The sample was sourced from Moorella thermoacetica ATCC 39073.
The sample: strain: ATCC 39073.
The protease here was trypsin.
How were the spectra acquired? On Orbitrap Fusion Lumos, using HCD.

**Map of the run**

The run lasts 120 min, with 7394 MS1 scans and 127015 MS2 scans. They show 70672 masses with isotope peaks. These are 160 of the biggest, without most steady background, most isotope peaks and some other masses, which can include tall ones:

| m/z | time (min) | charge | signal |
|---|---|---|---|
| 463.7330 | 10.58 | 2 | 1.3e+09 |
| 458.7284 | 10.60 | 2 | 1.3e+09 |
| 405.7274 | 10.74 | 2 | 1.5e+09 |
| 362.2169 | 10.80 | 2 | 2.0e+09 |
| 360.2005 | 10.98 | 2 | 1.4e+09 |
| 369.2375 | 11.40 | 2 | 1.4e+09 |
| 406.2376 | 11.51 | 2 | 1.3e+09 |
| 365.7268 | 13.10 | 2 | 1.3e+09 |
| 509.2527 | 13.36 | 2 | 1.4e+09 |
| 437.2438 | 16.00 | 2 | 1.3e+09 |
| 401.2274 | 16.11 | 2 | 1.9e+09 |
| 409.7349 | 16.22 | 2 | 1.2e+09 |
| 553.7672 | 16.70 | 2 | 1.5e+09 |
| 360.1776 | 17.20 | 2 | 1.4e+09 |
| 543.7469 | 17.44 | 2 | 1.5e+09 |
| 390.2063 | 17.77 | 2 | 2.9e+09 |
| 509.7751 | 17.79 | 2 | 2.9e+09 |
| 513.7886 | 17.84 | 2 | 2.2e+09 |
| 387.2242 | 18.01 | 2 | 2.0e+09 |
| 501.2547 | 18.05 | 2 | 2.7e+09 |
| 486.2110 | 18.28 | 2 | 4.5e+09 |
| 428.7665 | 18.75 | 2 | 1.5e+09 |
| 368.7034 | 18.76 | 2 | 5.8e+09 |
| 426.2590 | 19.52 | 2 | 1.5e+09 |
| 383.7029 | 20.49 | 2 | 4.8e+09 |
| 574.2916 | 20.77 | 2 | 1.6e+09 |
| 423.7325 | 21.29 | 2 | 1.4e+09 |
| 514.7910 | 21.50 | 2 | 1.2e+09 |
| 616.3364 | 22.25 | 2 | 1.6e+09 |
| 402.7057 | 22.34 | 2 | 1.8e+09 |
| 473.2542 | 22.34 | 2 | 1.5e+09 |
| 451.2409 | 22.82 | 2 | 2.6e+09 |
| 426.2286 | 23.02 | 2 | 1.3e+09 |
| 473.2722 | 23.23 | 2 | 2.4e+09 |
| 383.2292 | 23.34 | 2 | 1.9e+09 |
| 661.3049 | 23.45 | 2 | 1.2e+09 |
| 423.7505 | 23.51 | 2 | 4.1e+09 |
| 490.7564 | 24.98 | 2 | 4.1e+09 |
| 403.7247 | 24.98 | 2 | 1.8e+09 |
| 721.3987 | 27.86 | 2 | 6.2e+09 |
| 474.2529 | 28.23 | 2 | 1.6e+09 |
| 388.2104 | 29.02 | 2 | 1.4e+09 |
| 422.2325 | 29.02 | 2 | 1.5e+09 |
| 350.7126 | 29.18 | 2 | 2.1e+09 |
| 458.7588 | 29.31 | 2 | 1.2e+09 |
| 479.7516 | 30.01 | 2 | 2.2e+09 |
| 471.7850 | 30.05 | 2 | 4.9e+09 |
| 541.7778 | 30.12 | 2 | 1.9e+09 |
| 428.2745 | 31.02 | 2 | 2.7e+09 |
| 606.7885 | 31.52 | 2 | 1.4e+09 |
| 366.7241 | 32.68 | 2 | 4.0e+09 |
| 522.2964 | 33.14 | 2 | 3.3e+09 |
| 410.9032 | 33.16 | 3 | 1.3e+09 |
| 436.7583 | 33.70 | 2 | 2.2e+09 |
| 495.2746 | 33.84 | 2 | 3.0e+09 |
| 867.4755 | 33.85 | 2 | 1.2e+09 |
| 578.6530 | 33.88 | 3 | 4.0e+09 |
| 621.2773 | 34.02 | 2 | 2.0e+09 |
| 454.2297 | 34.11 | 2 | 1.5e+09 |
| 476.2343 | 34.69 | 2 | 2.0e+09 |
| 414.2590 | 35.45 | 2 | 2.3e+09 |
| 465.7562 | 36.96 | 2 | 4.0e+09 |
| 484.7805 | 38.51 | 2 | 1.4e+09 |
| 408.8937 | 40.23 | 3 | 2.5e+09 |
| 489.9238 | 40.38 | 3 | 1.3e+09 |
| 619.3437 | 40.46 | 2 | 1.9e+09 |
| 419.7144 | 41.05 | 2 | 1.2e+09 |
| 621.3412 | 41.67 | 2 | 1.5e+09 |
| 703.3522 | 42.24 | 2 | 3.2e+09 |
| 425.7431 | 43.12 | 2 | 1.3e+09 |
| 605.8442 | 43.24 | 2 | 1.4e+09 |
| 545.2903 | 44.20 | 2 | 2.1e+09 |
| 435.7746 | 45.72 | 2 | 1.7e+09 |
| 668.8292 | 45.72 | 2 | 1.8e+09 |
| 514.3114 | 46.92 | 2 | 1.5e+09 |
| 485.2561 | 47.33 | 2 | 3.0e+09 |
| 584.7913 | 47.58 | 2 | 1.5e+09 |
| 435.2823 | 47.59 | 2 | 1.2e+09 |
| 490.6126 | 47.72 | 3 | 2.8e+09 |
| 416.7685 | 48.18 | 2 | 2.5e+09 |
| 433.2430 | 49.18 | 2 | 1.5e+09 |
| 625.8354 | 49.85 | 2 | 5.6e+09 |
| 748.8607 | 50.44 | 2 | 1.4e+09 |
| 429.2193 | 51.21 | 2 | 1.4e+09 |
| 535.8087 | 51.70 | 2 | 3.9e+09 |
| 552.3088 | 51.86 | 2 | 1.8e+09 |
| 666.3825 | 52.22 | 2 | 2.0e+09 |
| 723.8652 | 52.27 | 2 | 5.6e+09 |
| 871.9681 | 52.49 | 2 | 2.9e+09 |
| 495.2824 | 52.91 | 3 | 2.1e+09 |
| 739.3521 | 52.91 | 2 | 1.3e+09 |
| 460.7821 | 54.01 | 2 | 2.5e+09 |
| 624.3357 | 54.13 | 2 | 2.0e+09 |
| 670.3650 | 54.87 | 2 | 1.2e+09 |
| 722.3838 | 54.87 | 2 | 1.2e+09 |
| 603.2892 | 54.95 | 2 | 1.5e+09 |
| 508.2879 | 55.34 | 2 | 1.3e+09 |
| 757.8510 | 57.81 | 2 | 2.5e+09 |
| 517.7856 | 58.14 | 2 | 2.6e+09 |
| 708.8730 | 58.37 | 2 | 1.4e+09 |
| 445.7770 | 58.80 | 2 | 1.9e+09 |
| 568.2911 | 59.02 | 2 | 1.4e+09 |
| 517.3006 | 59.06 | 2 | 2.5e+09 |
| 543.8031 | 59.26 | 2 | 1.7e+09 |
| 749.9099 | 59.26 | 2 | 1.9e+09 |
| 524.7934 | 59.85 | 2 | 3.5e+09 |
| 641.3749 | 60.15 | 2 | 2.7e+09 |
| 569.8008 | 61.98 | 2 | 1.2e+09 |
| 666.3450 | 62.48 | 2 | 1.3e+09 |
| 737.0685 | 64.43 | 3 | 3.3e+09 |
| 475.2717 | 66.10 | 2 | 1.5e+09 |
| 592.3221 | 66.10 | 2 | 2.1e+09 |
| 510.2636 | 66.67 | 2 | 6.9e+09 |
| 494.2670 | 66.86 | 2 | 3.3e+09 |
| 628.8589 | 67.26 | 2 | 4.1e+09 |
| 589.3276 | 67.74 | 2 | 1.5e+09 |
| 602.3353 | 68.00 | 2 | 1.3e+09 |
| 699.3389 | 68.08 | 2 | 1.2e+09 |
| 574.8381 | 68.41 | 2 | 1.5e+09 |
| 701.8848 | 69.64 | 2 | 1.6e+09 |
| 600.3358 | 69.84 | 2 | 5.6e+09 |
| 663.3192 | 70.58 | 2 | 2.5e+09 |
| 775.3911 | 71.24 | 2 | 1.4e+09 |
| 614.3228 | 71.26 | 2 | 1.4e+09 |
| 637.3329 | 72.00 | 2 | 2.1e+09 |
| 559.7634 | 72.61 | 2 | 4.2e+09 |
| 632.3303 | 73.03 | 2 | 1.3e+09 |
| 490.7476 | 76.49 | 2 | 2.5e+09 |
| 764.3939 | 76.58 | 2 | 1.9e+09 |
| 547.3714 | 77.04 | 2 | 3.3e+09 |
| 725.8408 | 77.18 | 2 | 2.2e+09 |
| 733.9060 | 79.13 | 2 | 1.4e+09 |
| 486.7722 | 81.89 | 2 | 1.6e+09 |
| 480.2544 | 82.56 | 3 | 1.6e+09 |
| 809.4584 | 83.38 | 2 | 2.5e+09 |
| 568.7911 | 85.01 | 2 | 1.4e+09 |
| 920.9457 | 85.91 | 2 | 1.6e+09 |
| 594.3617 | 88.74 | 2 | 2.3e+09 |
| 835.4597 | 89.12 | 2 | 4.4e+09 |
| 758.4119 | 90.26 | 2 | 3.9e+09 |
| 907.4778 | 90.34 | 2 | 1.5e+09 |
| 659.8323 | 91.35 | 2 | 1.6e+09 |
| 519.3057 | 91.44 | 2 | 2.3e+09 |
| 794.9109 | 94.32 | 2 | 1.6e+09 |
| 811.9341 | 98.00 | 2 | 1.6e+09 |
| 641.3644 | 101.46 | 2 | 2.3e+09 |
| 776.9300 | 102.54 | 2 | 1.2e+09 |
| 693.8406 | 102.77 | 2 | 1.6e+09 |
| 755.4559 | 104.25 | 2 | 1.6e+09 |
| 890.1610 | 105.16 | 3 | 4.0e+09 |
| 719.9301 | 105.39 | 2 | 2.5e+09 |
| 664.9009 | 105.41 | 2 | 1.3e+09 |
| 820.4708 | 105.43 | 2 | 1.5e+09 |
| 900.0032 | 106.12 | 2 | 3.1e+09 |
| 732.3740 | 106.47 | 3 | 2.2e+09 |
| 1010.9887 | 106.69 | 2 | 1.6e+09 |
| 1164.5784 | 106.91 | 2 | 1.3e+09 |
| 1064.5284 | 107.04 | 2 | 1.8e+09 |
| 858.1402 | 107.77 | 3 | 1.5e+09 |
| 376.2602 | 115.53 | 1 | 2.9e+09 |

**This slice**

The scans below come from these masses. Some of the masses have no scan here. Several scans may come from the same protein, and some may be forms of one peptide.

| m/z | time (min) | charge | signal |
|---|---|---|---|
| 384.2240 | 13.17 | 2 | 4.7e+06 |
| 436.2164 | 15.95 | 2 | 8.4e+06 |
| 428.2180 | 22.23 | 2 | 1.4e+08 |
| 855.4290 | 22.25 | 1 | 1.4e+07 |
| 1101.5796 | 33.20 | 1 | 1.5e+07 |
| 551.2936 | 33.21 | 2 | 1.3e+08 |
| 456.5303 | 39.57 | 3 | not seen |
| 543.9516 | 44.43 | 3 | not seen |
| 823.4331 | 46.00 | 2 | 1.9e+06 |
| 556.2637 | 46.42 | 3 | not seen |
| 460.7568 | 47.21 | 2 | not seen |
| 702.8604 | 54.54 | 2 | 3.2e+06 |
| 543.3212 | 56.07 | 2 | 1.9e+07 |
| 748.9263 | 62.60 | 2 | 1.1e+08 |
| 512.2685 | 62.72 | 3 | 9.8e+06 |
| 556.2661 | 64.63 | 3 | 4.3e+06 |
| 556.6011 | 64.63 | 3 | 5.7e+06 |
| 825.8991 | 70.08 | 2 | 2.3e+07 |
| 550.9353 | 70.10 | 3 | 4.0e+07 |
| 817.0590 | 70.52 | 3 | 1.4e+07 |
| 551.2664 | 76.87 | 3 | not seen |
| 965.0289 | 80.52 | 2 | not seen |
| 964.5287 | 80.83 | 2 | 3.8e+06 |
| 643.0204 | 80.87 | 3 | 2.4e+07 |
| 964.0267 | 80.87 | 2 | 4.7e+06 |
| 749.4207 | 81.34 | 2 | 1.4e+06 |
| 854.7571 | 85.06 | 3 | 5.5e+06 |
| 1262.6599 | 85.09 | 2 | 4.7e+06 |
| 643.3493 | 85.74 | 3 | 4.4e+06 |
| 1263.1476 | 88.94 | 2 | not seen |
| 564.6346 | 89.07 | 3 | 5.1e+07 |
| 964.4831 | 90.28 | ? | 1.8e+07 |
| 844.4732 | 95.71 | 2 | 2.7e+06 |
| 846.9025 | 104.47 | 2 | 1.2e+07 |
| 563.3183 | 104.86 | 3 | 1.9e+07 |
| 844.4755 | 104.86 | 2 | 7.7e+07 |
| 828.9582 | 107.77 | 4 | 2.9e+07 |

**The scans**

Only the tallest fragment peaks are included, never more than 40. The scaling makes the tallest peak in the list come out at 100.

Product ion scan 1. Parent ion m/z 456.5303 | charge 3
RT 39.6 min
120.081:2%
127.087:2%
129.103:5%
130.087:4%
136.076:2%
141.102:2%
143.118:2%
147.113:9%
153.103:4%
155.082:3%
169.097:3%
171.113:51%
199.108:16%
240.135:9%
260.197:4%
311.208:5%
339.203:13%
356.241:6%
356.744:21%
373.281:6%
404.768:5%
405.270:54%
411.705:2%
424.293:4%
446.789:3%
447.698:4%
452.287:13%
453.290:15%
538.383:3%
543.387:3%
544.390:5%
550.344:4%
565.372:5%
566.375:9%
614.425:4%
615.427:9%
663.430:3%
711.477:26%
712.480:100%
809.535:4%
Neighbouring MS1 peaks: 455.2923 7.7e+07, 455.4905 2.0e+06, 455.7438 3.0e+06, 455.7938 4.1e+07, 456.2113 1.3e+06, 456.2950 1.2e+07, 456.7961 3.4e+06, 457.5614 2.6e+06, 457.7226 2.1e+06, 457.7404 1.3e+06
Suggested sequence: unidentified

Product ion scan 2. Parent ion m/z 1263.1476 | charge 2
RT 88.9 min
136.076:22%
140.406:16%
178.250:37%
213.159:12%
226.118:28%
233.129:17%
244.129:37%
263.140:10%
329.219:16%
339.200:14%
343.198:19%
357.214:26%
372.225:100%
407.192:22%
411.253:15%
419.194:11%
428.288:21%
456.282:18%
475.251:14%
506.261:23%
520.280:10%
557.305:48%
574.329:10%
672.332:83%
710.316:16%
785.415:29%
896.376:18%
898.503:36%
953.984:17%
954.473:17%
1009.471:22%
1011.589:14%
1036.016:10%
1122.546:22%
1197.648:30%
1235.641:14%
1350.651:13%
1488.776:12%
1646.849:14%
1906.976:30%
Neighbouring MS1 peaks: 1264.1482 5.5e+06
Suggested sequence: VLSGVYPYGTYQGEILIN[+0.9840]GQPQK
Match confidence: 99%
From: Xylose import ATP-binding protein XylG (xylG, Q2RGX2)
Interpreted peaks: {"136.076": "immonium Y", "213.159": "b2", "226.118": "internal QP", "244.129": "internal SGV", "263.140": "internal VY", "329.219": "a4", "339.200": "b4-H2O", "357.214": "b4", "372.225": "y3", "407.192": "internal SGVY", "419.194": "internal PYGT", "428.288": "a5", "456.282": "b5", "557.305": "y5", "672.332": "y6", "710.316": "internal PYGTYQ", "785.415": "y7", "898.503": "y8", "953.984": "y17^2+", "1011.589": "y9", "1197.648": "y11", "1488.776": "y13", "1646.849": "y15", "1906.976": "y17"}

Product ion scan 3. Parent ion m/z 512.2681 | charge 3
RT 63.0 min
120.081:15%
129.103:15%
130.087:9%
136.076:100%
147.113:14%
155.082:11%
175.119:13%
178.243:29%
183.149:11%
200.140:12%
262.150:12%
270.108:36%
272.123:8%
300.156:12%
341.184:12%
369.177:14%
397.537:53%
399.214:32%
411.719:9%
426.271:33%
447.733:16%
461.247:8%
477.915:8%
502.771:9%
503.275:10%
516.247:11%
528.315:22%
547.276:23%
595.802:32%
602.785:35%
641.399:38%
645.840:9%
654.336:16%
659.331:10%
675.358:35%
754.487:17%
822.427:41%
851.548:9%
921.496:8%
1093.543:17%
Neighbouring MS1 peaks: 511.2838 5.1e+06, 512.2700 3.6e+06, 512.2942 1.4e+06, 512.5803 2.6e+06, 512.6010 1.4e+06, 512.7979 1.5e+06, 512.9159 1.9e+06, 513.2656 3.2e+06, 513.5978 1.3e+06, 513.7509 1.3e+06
Suggested sequence: NLGVGQQQLVEIAK with a calcium ion in place of two protons (+37.947 Da) (unlocalised)
Match confidence: 40%
From: Xylose import ATP-binding protein XylG (xylG, Q2RGX2), if the peptide is right
Interpreted peaks: {"129.103": "y1-H2O", "130.087": "y1-NH3", "147.113": "y1", "200.140": "a2", "654.336": "y12^2+", "921.496": "b9-NH3"}

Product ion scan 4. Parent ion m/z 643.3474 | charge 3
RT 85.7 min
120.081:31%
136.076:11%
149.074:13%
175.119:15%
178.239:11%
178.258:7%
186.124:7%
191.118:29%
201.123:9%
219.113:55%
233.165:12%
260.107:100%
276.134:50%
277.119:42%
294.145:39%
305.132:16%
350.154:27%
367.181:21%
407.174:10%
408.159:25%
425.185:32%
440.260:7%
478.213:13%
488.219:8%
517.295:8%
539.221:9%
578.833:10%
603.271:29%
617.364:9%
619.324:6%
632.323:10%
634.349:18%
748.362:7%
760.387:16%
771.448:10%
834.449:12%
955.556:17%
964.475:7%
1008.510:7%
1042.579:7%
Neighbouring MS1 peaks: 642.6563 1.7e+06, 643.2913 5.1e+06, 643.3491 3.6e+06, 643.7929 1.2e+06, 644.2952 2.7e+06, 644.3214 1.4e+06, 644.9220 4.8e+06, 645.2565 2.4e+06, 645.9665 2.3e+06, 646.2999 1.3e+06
Suggested sequence: LFPYIN[+0.9840]HSPGAITLEVR
Match confidence: 70%
From: Xylose import ATP-binding protein XylG (xylG, Q2RGX2), if the peptide is right
Interpreted peaks: {"120.081": "immonium F", "136.076": "immonium Y", "175.119": "y1", "233.165": "a2", "617.364": "y5", "634.349": "b5", "834.449": "y15^2+", "955.556": "y9", "1042.579": "y10"}

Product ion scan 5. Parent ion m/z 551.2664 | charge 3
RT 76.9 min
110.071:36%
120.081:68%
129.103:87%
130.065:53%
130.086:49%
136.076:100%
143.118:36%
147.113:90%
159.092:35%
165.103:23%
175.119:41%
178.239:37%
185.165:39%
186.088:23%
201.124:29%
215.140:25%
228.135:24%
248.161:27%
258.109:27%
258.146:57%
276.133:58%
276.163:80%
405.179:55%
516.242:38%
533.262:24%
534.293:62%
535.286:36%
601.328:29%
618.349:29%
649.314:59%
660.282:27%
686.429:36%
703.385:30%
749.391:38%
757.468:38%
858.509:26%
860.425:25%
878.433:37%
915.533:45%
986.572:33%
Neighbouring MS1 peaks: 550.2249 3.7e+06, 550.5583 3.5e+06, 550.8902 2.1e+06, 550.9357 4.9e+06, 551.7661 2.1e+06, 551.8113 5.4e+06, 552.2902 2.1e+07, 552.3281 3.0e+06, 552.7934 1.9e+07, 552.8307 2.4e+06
Suggested sequence: MDHYILEMQEITK via the M+1 peak
Match confidence: 99%
From: Xylose import ATP-binding protein XylG (xylG, Q2RGX2)
Interpreted peaks: {"110.071": "immonium H", "129.103": "y1-H2O", "130.086": "y1-NH3", "136.076": "immonium Y", "147.113": "y1", "248.161": "y2", "618.349": "y5", "660.282": "b5", "749.391": "y6", "860.425": "y7-H2O", "878.433": "y7"}

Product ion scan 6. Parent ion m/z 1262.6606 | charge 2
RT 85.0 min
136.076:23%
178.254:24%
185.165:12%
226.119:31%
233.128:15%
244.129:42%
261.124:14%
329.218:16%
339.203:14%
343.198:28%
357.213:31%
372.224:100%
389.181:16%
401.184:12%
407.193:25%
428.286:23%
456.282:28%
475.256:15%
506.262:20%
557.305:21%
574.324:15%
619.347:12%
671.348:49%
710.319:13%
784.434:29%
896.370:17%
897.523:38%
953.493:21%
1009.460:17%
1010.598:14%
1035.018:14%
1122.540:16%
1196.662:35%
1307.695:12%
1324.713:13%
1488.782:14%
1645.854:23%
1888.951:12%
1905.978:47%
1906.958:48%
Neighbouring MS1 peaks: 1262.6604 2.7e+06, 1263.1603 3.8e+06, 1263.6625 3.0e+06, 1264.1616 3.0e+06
Compared with scan 2, this peptide measures about 0.97 Da lighter. The peaks in common include that scan's b4, b5, y3 and y5. Shifted by that mass: that scan's y6 to 671.348, y7 to 784.434, y8 to 897.523, y9 to 1010.598, y11 to 1196.662.
Suggested sequence: VLSGVYPYGTYQGEILINGQPQK
Match confidence: 99%
From: Xylose import ATP-binding protein XylG (xylG, Q2RGX2)
Interpreted peaks: {"136.076": "immonium Y", "185.165": "a2", "226.119": "internal QP", "233.128": "internal YP-CO", "244.129": "internal SGV", "261.124": "internal YP", "329.218": "a4", "339.203": "b4-H2O", "357.213": "b4", "372.224": "y3", "407.193": "internal SGVY", "428.286": "a5", "456.282": "b5", "557.305": "y5", "619.347": "b6", "671.348": "y6", "710.319": "internal PYGTYQ", "784.434": "y7", "897.523": "y8", "953.493": "y17^2+", "1010.598": "y9", "1035.018": "y18^2+", "1196.662": "y11", "1307.695": "y12-NH3", "1324.713": "y12", "1645.854": "y15", "1888.951": "y17-NH3", "1905.978": "y17"}

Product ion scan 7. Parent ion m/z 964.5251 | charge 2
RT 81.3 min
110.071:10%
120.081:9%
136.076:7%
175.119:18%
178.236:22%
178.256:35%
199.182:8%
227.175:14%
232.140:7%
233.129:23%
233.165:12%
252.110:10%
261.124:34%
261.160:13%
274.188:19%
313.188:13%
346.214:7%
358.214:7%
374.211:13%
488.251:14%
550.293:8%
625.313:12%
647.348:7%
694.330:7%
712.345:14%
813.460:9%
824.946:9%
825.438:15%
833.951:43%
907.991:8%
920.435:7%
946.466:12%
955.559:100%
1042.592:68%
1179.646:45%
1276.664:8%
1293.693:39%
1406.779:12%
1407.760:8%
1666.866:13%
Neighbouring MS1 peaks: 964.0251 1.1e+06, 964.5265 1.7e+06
Suggested sequence: LFPYINHSPGAITLEVR via the M+1 peak
Match confidence: 99%
From: Xylose import ATP-binding protein XylG (xylG, Q2RGX2)
Interpreted peaks: {"110.071": "immonium H", "120.081": "immonium F", "136.076": "immonium Y", "175.119": "y1", "233.129": "internal PY-CO", "233.165": "a2", "252.110": "internal NH", "261.124": "internal PY", "261.160": "b2", "274.188": "y2", "358.214": "b3", "374.211": "internal PYI", "488.251": "internal PYIN", "625.313": "internal PYINH", "647.348": "y12^2+", "712.345": "internal PYINHS", "824.946": "y15-H2O^2+", "825.438": "y15-NH3^2+", "833.951": "y15^2+", "955.559": "y9", "1042.592": "y10", "1179.646": "y11", "1276.664": "y12-NH3", "1293.693": "y12", "1406.779": "y13"}

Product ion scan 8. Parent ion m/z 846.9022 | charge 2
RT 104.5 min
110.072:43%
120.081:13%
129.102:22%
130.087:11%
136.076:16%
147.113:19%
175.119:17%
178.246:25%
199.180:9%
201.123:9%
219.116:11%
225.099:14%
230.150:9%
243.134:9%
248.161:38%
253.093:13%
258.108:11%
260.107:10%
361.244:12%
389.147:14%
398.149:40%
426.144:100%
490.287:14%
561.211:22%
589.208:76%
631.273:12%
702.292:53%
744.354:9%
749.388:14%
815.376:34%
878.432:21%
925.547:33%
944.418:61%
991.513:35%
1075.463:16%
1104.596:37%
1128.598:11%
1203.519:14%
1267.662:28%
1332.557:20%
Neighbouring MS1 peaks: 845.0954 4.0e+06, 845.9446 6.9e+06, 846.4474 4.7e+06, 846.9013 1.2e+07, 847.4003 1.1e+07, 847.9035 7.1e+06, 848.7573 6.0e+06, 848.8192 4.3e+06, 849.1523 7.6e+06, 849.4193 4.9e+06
Suggested sequence: [+42.0106]-MDHYILEMQEITK
Match confidence: 99%
From: Xylose import ATP-binding protein XylG (xylG, Q2RGX2)
Interpreted peaks: {"110.072": "immonium H", "129.102": "y1-H2O", "130.087": "y1-NH3", "136.076": "immonium Y", "147.113": "y1", "225.099": "internal DH-CO", "230.150": "y2-H2O", "243.134": "internal LE", "248.161": "y2", "253.093": "internal DH", "258.108": "internal QE", "260.107": "internal MQ", "361.244": "y3", "389.147": "internal EMQ", "398.149": "a3", "426.144": "b3", "490.287": "y4", "561.211": "a4", "589.208": "b4", "702.292": "b5", "749.388": "y6", "815.376": "b6", "878.432": "y7", "944.418": "b7", "991.513": "y8", "1075.463": "b8", "1104.596": "y9", "1203.519": "b9", "1267.662": "y10", "1332.557": "b10"}

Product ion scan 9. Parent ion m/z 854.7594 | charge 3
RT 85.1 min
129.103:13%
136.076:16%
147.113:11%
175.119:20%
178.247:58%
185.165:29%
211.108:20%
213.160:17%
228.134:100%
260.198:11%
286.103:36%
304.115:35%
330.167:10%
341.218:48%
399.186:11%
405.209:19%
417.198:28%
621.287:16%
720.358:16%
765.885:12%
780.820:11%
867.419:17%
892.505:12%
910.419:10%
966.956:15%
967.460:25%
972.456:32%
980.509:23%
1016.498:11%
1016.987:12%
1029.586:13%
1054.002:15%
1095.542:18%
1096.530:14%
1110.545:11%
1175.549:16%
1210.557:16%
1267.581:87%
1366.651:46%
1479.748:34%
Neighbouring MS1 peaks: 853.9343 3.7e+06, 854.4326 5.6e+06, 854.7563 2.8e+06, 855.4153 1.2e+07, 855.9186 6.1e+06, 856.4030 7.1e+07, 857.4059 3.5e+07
Suggested sequence: no confident match

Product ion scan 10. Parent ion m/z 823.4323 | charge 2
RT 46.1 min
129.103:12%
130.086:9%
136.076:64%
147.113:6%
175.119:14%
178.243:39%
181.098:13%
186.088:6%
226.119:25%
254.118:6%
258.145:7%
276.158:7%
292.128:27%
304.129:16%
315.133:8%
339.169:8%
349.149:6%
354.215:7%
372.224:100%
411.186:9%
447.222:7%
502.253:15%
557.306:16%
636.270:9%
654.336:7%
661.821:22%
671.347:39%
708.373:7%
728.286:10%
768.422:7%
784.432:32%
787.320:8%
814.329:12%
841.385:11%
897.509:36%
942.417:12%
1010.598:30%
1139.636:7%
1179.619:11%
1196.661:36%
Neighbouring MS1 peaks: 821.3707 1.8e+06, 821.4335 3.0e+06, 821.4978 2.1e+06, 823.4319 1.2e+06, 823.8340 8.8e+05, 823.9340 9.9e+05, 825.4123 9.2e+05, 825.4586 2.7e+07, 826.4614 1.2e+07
Against scan 6, this peptide measures about 878.46 Da lighter. Shared peaks include scan 6's y3, y5, y6, y7, y8, y9 and y11.
Suggested sequence: GTYQGEILINGQPQK
Match confidence: 99%
From: Xylose import ATP-binding protein XylG (xylG, Q2RGX2)
Interpreted peaks: {"129.103": "y1-H2O", "130.086": "y1-NH3", "136.076": "immonium Y", "147.113": "y1", "186.088": "internal QG", "226.119": "internal QP", "258.145": "y2-NH3", "292.128": "internal YQ", "304.129": "b3-H2O", "349.149": "internal YQG", "354.215": "y3-H2O", "372.224": "y3", "557.306": "y5", "636.270": "b6", "671.347": "y6", "784.432": "y7", "897.509": "y8", "1010.598": "y9", "1139.636": "y10", "1196.661": "y11"}

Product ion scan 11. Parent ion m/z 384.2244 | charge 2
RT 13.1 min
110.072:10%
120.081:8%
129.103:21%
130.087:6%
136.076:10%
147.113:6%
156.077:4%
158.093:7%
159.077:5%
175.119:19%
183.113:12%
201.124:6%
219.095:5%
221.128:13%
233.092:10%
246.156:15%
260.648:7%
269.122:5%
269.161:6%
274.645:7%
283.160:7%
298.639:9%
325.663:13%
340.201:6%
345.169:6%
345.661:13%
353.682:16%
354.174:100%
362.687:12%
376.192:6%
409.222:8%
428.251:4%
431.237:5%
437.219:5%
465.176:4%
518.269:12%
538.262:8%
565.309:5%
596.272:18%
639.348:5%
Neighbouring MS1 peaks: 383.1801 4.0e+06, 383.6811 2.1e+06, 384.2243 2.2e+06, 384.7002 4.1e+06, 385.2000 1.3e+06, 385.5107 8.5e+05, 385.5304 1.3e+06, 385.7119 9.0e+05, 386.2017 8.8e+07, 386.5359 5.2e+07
Suggested sequence: no peptide assigned

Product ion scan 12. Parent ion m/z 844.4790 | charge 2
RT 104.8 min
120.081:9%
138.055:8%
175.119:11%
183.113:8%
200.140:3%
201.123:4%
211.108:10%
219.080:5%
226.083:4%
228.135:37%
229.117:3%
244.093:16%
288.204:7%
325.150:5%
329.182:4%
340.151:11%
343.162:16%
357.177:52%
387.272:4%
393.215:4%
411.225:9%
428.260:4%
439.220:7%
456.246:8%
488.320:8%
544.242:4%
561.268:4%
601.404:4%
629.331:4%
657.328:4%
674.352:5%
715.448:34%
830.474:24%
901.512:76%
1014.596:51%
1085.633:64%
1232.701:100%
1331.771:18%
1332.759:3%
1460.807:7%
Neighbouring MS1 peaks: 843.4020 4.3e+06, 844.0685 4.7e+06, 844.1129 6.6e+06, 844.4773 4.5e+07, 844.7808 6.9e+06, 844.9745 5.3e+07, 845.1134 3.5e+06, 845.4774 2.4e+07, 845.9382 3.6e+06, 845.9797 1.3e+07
Suggested sequence: LNEVFAIADNITVLR
Match confidence: 90%
From: Xylose import ATP-binding protein XylG (xylG, Q2RGX2)
Interpreted peaks: {"120.081": "immonium F", "175.119": "y1", "183.113": "internal TV-H2O", "200.140": "a2", "201.123": "internal TV", "211.108": "b2-NH3", "226.083": "internal NE-H2O", "228.135": "b2", "229.117": "internal EV", "244.093": "internal NE", "288.204": "y2", "325.150": "internal NEV-H2O", "329.182": "a3", "340.151": "b3-NH3", "343.162": "internal NEV", "357.177": "b3", "387.272": "y3", "439.220": "b4-NH3", "456.246": "b4", "488.320": "y4", "601.404": "y5", "657.328": "b6-NH3", "674.352": "b6", "715.448": "y6", "830.474": "y7", "901.512": "y8", "1014.596": "y9", "1085.633": "y10", "1232.701": "y11", "1331.771": "y12", "1460.807": "y13"}

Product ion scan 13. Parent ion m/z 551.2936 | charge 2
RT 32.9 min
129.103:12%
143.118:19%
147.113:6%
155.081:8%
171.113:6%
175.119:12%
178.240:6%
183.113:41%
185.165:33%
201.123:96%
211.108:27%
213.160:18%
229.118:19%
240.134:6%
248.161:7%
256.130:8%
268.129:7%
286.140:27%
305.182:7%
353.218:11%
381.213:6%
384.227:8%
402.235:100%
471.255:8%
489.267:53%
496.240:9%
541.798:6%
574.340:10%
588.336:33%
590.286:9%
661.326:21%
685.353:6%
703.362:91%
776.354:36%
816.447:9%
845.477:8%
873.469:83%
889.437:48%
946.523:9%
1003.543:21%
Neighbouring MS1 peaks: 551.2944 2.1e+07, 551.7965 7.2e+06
Suggested sequence: EVGLDVSPGTK
Match confidence: 99%
From: Xylose import ATP-binding protein XylG (xylG, Q2RGX2)
Interpreted peaks: {"129.103": "y1-H2O", "143.118": "internal GL-CO", "147.113": "y1", "155.081": "internal PG", "171.113": "internal GL", "201.123": "a2", "211.108": "b2-H2O", "229.118": "b2", "248.161": "y2", "256.130": "internal PGT", "268.129": "b3-H2O", "286.140": "b3", "305.182": "y3", "381.213": "b4-H2O", "384.227": "y4-H2O", "402.235": "y4", "471.255": "y5-H2O", "489.267": "y5", "496.240": "b5-H2O", "588.336": "y6", "685.353": "y7-H2O", "703.362": "y7", "816.447": "y8", "873.469": "y9"}

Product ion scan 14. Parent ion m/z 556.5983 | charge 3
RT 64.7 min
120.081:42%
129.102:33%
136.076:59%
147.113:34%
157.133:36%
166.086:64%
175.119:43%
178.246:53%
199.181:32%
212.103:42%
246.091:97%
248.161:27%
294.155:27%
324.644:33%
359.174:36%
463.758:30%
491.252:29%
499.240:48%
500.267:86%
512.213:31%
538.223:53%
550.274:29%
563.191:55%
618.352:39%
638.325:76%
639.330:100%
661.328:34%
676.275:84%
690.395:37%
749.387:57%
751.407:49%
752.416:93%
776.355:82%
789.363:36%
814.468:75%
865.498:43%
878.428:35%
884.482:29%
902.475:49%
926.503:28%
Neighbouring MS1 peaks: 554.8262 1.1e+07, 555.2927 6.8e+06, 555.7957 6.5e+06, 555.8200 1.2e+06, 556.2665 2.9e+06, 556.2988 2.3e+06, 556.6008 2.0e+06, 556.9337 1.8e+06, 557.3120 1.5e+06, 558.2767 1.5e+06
Suggested sequence: M[+15.9949]DHYILEMQEITK via the M+1 peak
Match confidence: 98%
From: Xylose import ATP-binding protein XylG (xylG, Q2RGX2)
Interpreted peaks: {"129.102": "y1-H2O", "136.076": "immonium Y", "147.113": "y1", "248.161": "y2", "563.191": "b4", "618.352": "y5", "676.275": "b5", "749.387": "y6", "789.363": "b6", "878.428": "y7"}

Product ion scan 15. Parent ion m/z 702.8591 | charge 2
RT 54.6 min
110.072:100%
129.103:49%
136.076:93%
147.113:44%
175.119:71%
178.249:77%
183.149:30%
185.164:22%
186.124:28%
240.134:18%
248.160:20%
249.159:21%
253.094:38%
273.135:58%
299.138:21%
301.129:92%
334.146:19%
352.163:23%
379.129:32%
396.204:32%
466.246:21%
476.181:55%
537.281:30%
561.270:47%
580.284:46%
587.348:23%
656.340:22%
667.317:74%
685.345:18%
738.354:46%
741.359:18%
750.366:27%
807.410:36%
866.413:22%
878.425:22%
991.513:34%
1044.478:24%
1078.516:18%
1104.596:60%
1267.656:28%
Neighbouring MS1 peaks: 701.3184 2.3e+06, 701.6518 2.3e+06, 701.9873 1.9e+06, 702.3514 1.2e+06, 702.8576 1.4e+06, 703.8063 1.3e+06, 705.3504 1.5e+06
Compared with scan 8, the neutral mass is about 288.09 Da lighter. Shared peaks include scan 8's y1, y2, y7, y8, y9 and y10. Moved by the same mass: scan 8's b4 to 301.129 (b2 here), b7 to 656.340 (b5 here), b10 to 1044.478 (b8 here).
Suggested sequence: HYILEMQEITK
Match confidence: 90%
From: Xylose import ATP-binding protein XylG (xylG, Q2RGX2)
Interpreted peaks: {"110.072": "immonium H", "129.103": "y1-H2O", "136.076": "immonium Y", "147.113": "y1", "248.160": "y2", "273.135": "a2", "301.129": "b2", "396.204": "b3-H2O", "656.340": "b5", "878.425": "y7", "991.513": "y8", "1044.478": "b8", "1104.596": "y9", "1267.656": "y10"}

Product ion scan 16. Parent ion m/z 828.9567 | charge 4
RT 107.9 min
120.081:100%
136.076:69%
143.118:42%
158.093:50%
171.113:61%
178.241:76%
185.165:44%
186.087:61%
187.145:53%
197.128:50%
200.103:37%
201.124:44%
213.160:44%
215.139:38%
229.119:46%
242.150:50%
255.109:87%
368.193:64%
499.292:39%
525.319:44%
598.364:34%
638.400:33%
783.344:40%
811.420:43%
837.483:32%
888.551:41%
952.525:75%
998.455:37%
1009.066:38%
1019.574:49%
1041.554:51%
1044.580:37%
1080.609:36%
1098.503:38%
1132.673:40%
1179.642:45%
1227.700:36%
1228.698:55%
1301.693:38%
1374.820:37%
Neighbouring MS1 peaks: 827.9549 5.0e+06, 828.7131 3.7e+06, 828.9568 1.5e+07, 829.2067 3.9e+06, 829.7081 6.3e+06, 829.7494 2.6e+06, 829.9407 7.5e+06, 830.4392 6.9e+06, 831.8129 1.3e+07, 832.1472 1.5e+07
Suggested sequence: NASILVLDEPTAALTEAEVEILMHILHQLK via the M+1 peak
Match confidence: 90%
From: Xylose import ATP-binding protein XylG (xylG, Q2RGX2)
Interpreted peaks: {"158.093": "a2", "186.087": "b2", "255.109": "b3-H2O", "368.193": "b4-H2O", "499.292": "b5", "525.319": "y4", "598.364": "b6", "638.400": "y5", "837.483": "y14^2+", "888.551": "y7", "952.525": "y16^2+", "1009.066": "y17^2+", "1019.574": "y8", "1044.580": "y18^2+", "1132.673": "y9", "1374.820": "y11"}

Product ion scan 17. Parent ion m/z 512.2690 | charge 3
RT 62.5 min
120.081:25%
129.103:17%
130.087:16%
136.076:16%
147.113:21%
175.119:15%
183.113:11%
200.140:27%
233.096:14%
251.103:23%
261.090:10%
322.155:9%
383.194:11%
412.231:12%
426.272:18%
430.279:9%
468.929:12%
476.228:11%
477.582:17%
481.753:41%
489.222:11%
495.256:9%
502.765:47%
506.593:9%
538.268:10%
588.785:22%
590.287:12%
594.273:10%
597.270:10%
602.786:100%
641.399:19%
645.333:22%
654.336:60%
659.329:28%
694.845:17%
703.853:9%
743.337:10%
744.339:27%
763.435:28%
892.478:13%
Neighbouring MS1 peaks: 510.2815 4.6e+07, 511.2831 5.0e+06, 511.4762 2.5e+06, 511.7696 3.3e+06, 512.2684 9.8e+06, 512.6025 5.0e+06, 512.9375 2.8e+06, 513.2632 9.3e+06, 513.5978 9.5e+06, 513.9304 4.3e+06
Suggested sequence: NLGVGQQQLVEIAK with a calcium ion in place of two protons (+37.947 Da); the site is not settled
Match confidence: 40%
From: Xylose import ATP-binding protein XylG (xylG, Q2RGX2), if the peptide is right
Interpreted peaks: {"129.103": "y1-H2O", "130.087": "y1-NH3", "147.113": "y1", "200.140": "a2", "506.593": "p-NH3^3+", "645.333": "y12-H2O^2+", "654.336": "y12^2+"}

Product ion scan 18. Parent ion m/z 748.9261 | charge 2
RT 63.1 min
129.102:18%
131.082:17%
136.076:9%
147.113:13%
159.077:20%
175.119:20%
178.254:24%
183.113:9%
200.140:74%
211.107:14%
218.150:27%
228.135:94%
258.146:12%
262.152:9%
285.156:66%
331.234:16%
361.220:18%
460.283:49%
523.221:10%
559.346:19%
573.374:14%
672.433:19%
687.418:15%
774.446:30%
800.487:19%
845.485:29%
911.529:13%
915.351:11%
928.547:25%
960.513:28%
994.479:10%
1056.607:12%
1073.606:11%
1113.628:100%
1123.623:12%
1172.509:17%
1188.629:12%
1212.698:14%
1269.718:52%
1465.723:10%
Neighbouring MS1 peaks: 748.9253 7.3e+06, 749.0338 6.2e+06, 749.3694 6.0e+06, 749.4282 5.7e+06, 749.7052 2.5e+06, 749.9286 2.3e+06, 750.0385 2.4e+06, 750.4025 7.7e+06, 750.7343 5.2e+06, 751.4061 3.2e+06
Suggested sequence: NLGVGQQQLVEIAK
Match confidence: 99%
From: Xylose import ATP-binding protein XylG (xylG, Q2RGX2)
Interpreted peaks: {"129.102": "y1-H2O", "147.113": "y1", "200.140": "a2", "211.107": "b2-NH3", "218.150": "y2", "228.135": "b2", "285.156": "b3", "331.234": "y3", "559.346": "y5", "672.433": "y6", "800.487": "y7", "911.529": "y8-NH3", "928.547": "y8", "1056.607": "y9", "1113.628": "y10", "1212.698": "y11", "1269.718": "y12"}
Further peaks fit a co-eluting peptide: SAVANAEHNYDLDASNLVVSR [z=3] - b2 159.077, y1 175.119, b3 258.146, y2 262.152, y3 361.220, y5 573.374, y6 687.418, y7 774.446, y8 845.485, y9 960.513, y11 1188.629, y13 1465.723

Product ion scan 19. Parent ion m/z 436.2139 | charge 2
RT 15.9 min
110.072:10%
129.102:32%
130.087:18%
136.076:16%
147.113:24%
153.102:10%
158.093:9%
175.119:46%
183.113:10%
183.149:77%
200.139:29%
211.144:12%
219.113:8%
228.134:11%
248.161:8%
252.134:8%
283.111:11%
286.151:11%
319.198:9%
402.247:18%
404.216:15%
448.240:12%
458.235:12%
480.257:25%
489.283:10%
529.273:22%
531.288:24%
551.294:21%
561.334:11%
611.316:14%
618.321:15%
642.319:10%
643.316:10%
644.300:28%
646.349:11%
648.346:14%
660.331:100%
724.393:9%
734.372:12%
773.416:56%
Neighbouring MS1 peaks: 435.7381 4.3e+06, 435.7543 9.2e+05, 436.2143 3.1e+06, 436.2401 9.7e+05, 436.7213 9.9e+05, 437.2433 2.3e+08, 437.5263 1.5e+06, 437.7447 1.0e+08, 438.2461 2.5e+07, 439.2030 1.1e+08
Suggested sequence: M[+15.9949]YIEATK
Match confidence: 90%
From: Xylose import ATP-binding protein XylG (xylG, Q2RGX2)
Interpreted peaks: {"129.102": "y1-H2O", "130.087": "y1-NH3", "136.076": "immonium Y", "147.113": "y1", "248.161": "y2", "283.111": "a2", "319.198": "y3", "404.216": "p-CH4SO^2+", "448.240": "y4", "724.393": "y6"}

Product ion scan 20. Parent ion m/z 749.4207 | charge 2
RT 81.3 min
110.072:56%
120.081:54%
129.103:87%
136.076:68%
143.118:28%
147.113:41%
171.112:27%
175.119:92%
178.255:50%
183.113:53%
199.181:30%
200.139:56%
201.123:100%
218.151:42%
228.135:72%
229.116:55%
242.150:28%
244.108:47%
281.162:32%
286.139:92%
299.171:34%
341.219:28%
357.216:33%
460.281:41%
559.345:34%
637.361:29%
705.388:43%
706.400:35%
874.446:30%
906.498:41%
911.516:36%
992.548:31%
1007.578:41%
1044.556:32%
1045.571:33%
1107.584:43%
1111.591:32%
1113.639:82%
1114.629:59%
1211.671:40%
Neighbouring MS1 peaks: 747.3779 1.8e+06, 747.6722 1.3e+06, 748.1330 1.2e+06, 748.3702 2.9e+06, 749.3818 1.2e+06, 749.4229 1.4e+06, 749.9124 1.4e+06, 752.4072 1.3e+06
Relative to scan 18, this peptide measures about 0.99 Da heavier. Recurring here: scan 18's y1, y2, y5 and y10. Shifted by that mass: that scan's b2 to 229.116, b3 to 286.139.
Suggested sequence: N[+0.9840]LGVGQQQLVEIAK
Match confidence: 95%
From: Xylose import ATP-binding protein XylG (xylG, Q2RGX2)
Interpreted peaks: {"129.103": "y1-H2O", "147.113": "y1", "200.139": "y2-H2O", "201.123": "a2", "218.151": "y2", "229.116": "b2", "286.139": "b3", "341.219": "internal QLV", "460.281": "y4", "559.345": "y5", "911.516": "y8-NH3", "1113.639": "y10"}

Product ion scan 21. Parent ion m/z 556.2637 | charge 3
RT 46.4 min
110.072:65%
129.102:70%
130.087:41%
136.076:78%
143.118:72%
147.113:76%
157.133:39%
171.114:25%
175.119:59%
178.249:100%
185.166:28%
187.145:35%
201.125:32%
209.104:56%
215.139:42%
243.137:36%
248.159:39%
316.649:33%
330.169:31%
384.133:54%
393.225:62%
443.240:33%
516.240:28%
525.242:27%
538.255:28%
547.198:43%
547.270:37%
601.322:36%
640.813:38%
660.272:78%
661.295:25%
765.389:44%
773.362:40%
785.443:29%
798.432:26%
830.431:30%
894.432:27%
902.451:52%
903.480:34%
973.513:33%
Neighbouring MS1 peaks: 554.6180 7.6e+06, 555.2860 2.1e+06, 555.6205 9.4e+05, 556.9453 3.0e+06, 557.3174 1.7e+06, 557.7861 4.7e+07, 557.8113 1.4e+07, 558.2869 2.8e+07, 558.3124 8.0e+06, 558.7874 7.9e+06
Suggested sequence: MDHYILEM[+15.9949]QEITK
Match confidence: 99%
From: Xylose import ATP-binding protein XylG (xylG, Q2RGX2)
Interpreted peaks: {"110.072": "immonium H", "129.102": "y1-H2O", "130.087": "y1-NH3", "136.076": "immonium Y", "147.113": "y1", "248.159": "y2", "384.133": "b3", "547.198": "b4", "601.322": "y5-NH3", "660.272": "b5", "765.389": "y6", "773.362": "b6", "894.432": "y7"}

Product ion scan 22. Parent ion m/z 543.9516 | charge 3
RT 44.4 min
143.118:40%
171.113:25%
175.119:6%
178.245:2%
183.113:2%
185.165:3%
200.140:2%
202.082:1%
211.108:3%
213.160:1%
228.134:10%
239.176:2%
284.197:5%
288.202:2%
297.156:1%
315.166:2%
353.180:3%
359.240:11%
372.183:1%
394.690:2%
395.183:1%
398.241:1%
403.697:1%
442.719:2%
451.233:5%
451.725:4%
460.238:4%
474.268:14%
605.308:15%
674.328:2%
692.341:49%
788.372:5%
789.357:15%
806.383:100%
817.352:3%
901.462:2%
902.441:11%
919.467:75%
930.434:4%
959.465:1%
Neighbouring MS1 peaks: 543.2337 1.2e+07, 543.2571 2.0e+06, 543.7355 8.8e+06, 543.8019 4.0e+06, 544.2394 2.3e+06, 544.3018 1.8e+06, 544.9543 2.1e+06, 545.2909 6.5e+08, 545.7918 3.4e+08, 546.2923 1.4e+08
Suggested sequence: QFPGVKALDKVDFK, carrying a potassium ion in place of a proton (+37.956 Da) at an undetermined site
Match confidence: 30%
From: Xylose import ATP-binding protein XylG (xylG, Q2RGX2), if the peptide is right
Interpreted peaks: {"395.183": "y6^2+", "442.719": "y7-H2O^2+", "451.725": "y7^2+", "674.328": "y5", "789.357": "y6", "902.441": "y7"}

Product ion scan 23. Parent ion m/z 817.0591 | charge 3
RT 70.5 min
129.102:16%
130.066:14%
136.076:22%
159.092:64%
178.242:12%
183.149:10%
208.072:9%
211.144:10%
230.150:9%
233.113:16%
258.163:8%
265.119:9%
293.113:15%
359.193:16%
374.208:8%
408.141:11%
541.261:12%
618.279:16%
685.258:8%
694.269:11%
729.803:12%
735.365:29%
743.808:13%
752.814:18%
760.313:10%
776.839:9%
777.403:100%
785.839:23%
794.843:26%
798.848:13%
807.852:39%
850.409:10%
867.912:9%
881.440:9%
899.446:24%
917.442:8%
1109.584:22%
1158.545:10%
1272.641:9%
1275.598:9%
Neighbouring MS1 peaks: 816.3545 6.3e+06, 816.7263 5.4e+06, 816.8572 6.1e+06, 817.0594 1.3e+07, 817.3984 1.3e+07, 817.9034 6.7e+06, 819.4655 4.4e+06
Suggested sequence: no confident match

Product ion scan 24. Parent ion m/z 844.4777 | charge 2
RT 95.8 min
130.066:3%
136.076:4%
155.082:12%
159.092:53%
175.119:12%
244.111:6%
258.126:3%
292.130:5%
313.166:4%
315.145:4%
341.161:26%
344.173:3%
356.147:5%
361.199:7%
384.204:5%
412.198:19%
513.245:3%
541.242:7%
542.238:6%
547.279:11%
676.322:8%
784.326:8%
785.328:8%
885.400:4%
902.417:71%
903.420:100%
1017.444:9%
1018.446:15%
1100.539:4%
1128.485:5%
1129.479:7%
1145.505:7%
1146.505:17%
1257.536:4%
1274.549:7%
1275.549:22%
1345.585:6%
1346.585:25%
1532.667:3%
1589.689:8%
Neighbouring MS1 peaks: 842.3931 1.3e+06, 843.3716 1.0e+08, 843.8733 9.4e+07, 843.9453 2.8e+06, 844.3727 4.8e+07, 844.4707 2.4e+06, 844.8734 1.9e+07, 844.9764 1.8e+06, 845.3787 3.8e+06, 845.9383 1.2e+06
Suggested sequence: LNEVFAIADNITVLR
Match confidence: 60%
Runners-up: RLGVTC[+57.0215]VRTALVDAR via the M+1 peak [10%]
From: Xylose import ATP-binding protein XylG (xylG, Q2RGX2), if the peptide is right
Interpreted peaks (first sequence): {"175.119": "y1"}

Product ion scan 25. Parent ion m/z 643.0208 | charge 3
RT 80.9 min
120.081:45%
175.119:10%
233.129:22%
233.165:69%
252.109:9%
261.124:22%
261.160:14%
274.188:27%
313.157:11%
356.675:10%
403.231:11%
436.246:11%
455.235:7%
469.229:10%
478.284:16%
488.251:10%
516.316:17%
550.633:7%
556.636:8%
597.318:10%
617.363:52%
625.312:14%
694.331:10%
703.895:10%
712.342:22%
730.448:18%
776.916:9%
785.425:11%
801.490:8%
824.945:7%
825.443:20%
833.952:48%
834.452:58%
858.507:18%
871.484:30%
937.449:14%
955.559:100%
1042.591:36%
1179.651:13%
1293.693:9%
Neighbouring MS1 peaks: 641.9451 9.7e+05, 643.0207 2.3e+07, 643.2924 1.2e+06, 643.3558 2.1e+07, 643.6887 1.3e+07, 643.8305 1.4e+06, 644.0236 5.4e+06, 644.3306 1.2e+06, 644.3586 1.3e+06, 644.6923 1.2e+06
Suggested sequence: LFPYINHSPGAITLEVR
Match confidence: 99%
From: Xylose import ATP-binding protein XylG (xylG, Q2RGX2)
Interpreted peaks: {"120.081": "immonium F", "175.119": "y1", "233.129": "internal PY-CO", "233.165": "a2", "252.109": "internal NH", "261.124": "internal PY", "261.160": "b2", "274.188": "y2", "403.231": "y3", "478.284": "y9^2+", "488.251": "internal PYIN", "516.316": "y4", "617.363": "y5", "625.312": "internal PYINH", "703.895": "y13^2+", "712.342": "internal PYINHS", "730.448": "y6", "776.916": "y14-NH3^2+", "785.425": "y14^2+", "801.490": "y7", "824.945": "y15-H2O^2+", "825.443": "y15-NH3^2+", "833.952": "y15^2+", "834.452": "y15^2+ isotope", "858.507": "y8", "955.559": "y9", "1042.591": "y10", "1179.651": "y11", "1293.693": "y12"}

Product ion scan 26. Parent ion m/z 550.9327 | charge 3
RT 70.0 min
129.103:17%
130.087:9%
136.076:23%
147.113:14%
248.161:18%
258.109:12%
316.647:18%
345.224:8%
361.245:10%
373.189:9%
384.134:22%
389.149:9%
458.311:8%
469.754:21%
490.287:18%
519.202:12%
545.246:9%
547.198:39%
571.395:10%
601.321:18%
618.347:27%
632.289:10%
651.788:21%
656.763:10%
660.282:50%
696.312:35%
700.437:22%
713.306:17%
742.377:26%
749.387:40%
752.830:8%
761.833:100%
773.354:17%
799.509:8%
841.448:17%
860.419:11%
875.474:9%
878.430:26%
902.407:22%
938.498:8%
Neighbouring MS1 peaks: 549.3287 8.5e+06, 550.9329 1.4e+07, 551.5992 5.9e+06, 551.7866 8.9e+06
Relative to scan 21, this peptide measures about 15.99 Da lighter. The peaks in common include scan 21's b3, b4, b5, y1 and y2. Shifted by that mass: that scan's y6 to 749.387, y7 to 878.430.
Suggested sequence: MDHYILEMQEITK
Match confidence: 99%
From: Xylose import ATP-binding protein XylG (xylG, Q2RGX2)
Interpreted peaks: {"129.103": "y1-H2O", "130.087": "y1-NH3", "136.076": "immonium Y", "147.113": "y1", "248.161": "y2", "258.109": "internal QE", "361.245": "y3", "384.134": "b3", "389.149": "internal EMQ", "490.287": "y4", "519.202": "a4", "547.198": "b4", "601.321": "y5-NH3", "618.347": "y5", "632.289": "a5", "660.282": "b5", "749.387": "y6", "860.419": "y7-H2O", "878.430": "y7", "902.407": "b7"}

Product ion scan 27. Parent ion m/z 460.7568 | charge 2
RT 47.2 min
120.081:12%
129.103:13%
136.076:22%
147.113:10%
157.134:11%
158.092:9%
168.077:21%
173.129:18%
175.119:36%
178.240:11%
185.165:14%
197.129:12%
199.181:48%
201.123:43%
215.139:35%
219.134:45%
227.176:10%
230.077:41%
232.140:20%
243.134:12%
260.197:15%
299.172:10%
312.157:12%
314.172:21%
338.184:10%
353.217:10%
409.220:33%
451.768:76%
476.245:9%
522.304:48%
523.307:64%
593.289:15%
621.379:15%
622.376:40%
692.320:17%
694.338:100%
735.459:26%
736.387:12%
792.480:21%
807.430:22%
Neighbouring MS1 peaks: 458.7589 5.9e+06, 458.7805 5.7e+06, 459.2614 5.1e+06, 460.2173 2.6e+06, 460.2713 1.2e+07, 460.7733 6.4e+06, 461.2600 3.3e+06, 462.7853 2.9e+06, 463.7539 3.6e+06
Suggested sequence: IITMMVGR
Match confidence: 99%
From: Xylose import ATP-binding protein XylG (xylG, Q2RGX2)
Interpreted peaks: {"158.092": "y1-NH3", "175.119": "y1", "199.181": "a2", "227.176": "b2", "232.140": "y2", "593.289": "y5", "694.338": "y6", "807.430": "y7"}

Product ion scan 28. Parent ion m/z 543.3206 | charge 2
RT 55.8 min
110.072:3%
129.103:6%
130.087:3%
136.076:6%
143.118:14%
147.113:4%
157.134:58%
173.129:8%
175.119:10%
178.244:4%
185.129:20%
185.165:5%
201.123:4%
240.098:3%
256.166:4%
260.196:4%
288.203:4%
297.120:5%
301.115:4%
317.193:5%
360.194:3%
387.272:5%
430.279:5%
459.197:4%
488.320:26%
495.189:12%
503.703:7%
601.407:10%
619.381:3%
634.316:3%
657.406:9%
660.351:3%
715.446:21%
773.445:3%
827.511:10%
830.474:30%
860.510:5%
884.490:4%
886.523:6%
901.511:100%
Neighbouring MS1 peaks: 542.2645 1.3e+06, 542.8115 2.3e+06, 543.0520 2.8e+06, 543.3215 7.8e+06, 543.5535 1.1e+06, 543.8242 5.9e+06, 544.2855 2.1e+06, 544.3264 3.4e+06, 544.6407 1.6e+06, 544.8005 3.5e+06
Against scan 12, the neutral mass is about 602.32 Da lighter. The peaks in common include scan 12's y1, y2, y3, y4, y5, y6, y7 and y8.
Suggested sequence: AIADNITVLR
Match confidence: 99%
From: Xylose import ATP-binding protein XylG (xylG, Q2RGX2)
Interpreted peaks: {"157.134": "a2", "173.129": "internal TV-CO", "175.119": "y1", "185.129": "b2", "201.123": "internal TV", "256.166": "b3", "288.203": "y2", "301.115": "internal ADN", "387.272": "y3", "488.320": "y4", "601.407": "y5", "715.446": "y6", "830.474": "y7", "884.490": "y8-NH3", "901.511": "y8"}

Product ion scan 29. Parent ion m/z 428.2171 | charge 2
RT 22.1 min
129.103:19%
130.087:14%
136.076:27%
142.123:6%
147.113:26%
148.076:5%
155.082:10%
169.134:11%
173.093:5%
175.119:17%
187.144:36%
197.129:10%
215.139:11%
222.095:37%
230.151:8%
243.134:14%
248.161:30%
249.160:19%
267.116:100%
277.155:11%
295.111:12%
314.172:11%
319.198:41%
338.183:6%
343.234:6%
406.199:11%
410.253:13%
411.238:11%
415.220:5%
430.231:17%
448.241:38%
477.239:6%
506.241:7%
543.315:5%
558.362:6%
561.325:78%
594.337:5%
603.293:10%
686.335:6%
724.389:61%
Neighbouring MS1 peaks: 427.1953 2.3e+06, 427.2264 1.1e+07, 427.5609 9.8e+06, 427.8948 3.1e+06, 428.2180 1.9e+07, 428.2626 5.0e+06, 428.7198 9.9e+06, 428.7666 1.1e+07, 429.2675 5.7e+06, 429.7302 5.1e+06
Relative to scan 19, the neutral mass is about 15.99 Da lighter. The peaks in common include that scan's y1, y2, y3, y4 and y6.
Suggested sequence: MYIEATK
Match confidence: 99%
From: Xylose import ATP-binding protein XylG (xylG, Q2RGX2)
Interpreted peaks: {"129.103": "y1-H2O", "130.087": "y1-NH3", "136.076": "immonium Y", "147.113": "y1", "155.082": "internal AT-H2O", "173.093": "internal AT", "215.139": "internal IE-CO", "230.151": "y2-H2O", "243.134": "internal IE", "248.161": "y2", "249.160": "internal YI-CO", "267.116": "a2", "277.155": "internal YI", "295.111": "b2", "314.172": "internal IEA", "319.198": "y3", "406.199": "internal YIE", "415.220": "internal IEAT", "430.231": "y4-H2O", "448.241": "y4", "477.239": "internal YIEA", "543.315": "y5-H2O", "561.325": "y5", "724.389": "y6"}

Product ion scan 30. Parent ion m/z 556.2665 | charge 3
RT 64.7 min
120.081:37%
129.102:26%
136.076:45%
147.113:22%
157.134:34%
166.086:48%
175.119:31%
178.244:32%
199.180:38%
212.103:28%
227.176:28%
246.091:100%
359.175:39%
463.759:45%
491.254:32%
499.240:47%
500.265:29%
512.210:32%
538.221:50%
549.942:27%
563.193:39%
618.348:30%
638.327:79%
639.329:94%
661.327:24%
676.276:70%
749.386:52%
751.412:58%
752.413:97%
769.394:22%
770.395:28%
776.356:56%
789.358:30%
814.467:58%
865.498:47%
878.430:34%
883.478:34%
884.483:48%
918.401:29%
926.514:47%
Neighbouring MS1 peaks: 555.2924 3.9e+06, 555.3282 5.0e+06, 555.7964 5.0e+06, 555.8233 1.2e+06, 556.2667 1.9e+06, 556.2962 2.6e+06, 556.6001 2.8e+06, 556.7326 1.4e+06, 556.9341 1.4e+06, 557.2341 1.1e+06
Relative to scan 26, the neutral mass is about 16.00 Da heavier. The peaks in common include scan 26's y1, y5, y6 and y7. Moved by the same mass: scan 26's b4 to 563.193, b5 to 676.276, b7 to 918.401.
Suggested sequence: M[+15.9949]DHYILEMQEITK
Match confidence: 98%
From: Xylose import ATP-binding protein XylG (xylG, Q2RGX2)
Interpreted peaks: {"129.102": "y1-H2O", "136.076": "immonium Y", "147.113": "y1", "563.193": "b4", "618.348": "y5", "676.276": "b5", "749.386": "y6", "789.358": "b6", "878.430": "y7", "918.401": "b7"}

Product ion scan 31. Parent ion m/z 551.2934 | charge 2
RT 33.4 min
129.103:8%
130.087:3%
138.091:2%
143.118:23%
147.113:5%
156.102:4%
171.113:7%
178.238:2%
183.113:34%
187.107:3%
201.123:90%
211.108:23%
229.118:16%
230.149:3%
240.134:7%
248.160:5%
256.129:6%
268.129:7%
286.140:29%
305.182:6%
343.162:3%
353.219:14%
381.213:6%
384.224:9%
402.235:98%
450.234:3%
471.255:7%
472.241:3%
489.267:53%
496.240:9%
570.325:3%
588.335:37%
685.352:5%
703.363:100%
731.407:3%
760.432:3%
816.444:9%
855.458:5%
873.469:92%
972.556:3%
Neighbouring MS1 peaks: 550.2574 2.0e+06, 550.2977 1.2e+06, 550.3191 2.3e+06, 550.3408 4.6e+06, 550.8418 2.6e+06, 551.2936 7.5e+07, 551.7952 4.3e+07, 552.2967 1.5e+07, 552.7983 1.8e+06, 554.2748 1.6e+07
Same precursor as scan 13 and at about the same time. The peaks in common include that scan's y2, y3, y4, y5, y6, y7, y8 and y9.
Suggested sequence: EVGLDVSPGTK
Match confidence: 99%
From: Xylose import ATP-binding protein XylG (xylG, Q2RGX2)
Interpreted peaks: {"129.103": "y1-H2O", "130.087": "y1-NH3", "143.118": "internal GL-CO", "147.113": "y1", "171.113": "internal GL", "187.107": "internal VS", "201.123": "a2", "211.108": "b2-H2O", "229.118": "b2", "230.149": "y2-H2O", "248.160": "y2", "256.129": "internal PGT", "268.129": "b3-H2O", "286.140": "b3", "305.182": "y3", "343.162": "internal SPGT", "381.213": "b4-H2O", "384.224": "y4-H2O", "402.235": "y4", "471.255": "y5-H2O", "472.241": "y5-NH3", "489.267": "y5", "496.240": "b5-H2O", "570.325": "y6-H2O", "588.335": "y6", "685.352": "y7-H2O", "703.363": "y7", "816.444": "y8", "855.458": "y9-H2O", "873.469": "y9"}

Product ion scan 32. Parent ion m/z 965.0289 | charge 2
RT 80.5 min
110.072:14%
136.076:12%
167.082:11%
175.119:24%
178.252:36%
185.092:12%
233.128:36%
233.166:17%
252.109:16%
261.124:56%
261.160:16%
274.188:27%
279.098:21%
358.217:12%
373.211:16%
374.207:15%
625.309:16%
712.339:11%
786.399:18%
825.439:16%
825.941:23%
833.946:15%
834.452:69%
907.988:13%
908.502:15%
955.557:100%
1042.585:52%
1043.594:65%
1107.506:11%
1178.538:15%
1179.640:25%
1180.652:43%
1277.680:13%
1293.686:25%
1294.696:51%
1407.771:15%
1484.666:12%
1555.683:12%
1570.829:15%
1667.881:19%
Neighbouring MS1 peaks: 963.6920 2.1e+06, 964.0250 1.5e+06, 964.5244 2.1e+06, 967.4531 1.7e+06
Suggested sequence: LFPYIN[+0.9840]HSPGAITLEVR via the M+1 peak
Match confidence: 80%
Runners-up: LFPYINHSPGAITLEVR via the M+2 peak [5%]
From: Xylose import ATP-binding protein XylG (xylG, Q2RGX2)
Interpreted peaks (first sequence): {"110.072": "immonium H", "136.076": "immonium Y", "167.082": "internal SP-H2O", "175.119": "y1", "185.092": "internal SP", "233.128": "internal PY-CO", "233.166": "a2", "261.124": "internal PY", "261.160": "b2", "274.188": "y2", "358.217": "b3", "374.207": "internal PYI", "825.439": "y15-H2O^2+", "825.941": "y15-NH3^2+", "834.452": "y15^2+", "907.988": "y16^2+", "955.557": "y9", "1042.585": "y10", "1043.594": "y10 isotope", "1179.640": "y11", "1180.652": "y11 isotope", "1293.686": "b12-H2O", "1294.696": "y12", "1407.771": "y13", "1570.829": "y14", "1667.881": "y15"}

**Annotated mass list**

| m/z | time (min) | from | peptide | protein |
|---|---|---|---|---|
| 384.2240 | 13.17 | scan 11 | unknown | - |
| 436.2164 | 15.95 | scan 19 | M[+15.9949]YIEATK | xylG |
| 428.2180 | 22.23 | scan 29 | MYIEATK | xylG |
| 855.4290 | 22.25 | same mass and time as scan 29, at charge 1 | MYIEATK | xylG |
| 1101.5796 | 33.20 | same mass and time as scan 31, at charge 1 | EVGLDVSPGTK | xylG |
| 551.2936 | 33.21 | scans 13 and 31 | EVGLDVSPGTK | xylG |
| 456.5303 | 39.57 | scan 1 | unknown | - |
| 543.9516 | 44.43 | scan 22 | QFPGVKALDKVDFK with a potassium ion in place of a proton (+37.956 Da) (unlocalised) (only a guess) | xylG, if the peptide is right |
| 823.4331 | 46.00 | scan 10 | GTYQGEILINGQPQK | xylG |
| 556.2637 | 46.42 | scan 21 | MDHYILEM[+15.9949]QEITK | xylG |
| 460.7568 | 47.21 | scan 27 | IITMMVGR | xylG |
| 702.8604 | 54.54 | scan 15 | HYILEMQEITK | xylG |
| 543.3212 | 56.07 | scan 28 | AIADNITVLR | xylG |
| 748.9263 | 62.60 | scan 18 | NLGVGQQQLVEIAK | xylG |
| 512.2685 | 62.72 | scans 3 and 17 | NLGVGQQQLVEIAK with a calcium ion in place of two protons (+37.947 Da) (unlocalised) (only a guess) | xylG, if the peptide is right |
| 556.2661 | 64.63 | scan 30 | M[+15.9949]DHYILEMQEITK | xylG |
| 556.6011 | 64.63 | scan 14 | M[+15.9949]DHYILEMQEITK via the M+1 peak | xylG |
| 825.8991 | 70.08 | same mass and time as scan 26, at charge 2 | MDHYILEMQEITK | xylG |
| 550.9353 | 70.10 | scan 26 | MDHYILEMQEITK | xylG |
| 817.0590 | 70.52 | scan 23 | unknown | - |
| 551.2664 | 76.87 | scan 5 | MDHYILEMQEITK via the M+1 peak | xylG |
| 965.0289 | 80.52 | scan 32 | LFPYIN[+0.9840]HSPGAITLEVR via the M+1 peak (uncertain) | xylG |
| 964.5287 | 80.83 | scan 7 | LFPYINHSPGAITLEVR via the M+1 peak | xylG |
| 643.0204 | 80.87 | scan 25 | LFPYINHSPGAITLEVR | xylG |
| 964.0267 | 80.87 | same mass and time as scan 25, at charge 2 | LFPYINHSPGAITLEVR | xylG |
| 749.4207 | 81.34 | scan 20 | N[+0.9840]LGVGQQQLVEIAK | xylG |
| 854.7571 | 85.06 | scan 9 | unknown | - |
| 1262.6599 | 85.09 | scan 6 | VLSGVYPYGTYQGEILINGQPQK | xylG |
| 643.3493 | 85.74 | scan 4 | LFPYIN[+0.9840]HSPGAITLEVR (uncertain) | xylG, if the peptide is right |
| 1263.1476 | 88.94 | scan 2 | VLSGVYPYGTYQGEILIN[+0.9840]GQPQK | xylG |
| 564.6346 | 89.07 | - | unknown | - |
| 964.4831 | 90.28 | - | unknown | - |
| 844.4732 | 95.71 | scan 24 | LNEVFAIADNITVLR (uncertain) | xylG, if the peptide is right |
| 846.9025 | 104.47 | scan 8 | [+42.0106]-MDHYILEMQEITK | xylG |
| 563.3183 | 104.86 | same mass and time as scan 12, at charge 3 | LNEVFAIADNITVLR | xylG |
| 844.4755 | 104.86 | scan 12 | LNEVFAIADNITVLR | xylG |
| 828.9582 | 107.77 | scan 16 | NASILVLDEPTAALTEAEVEILMHILHQLK via the M+1 peak | xylG |

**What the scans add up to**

- Scans 2, 5, 6, 7, 8, 10, 12, 13, 14, 15, 16, 18, 19, 20, 21, 25, 26, 27, 28, 29, 30, 31 and 32: 12 peptides of Xylose import ATP-binding protein XylG (xylG, Q2RGX2). These scans cover residues 1-13, 50-72, 120-126, 130-140, 143-156, 161-190, 203-217, 235-242 and 247-263 of its 504 residues. Scans 3, 4, 17, 22 and 24 may belong here too.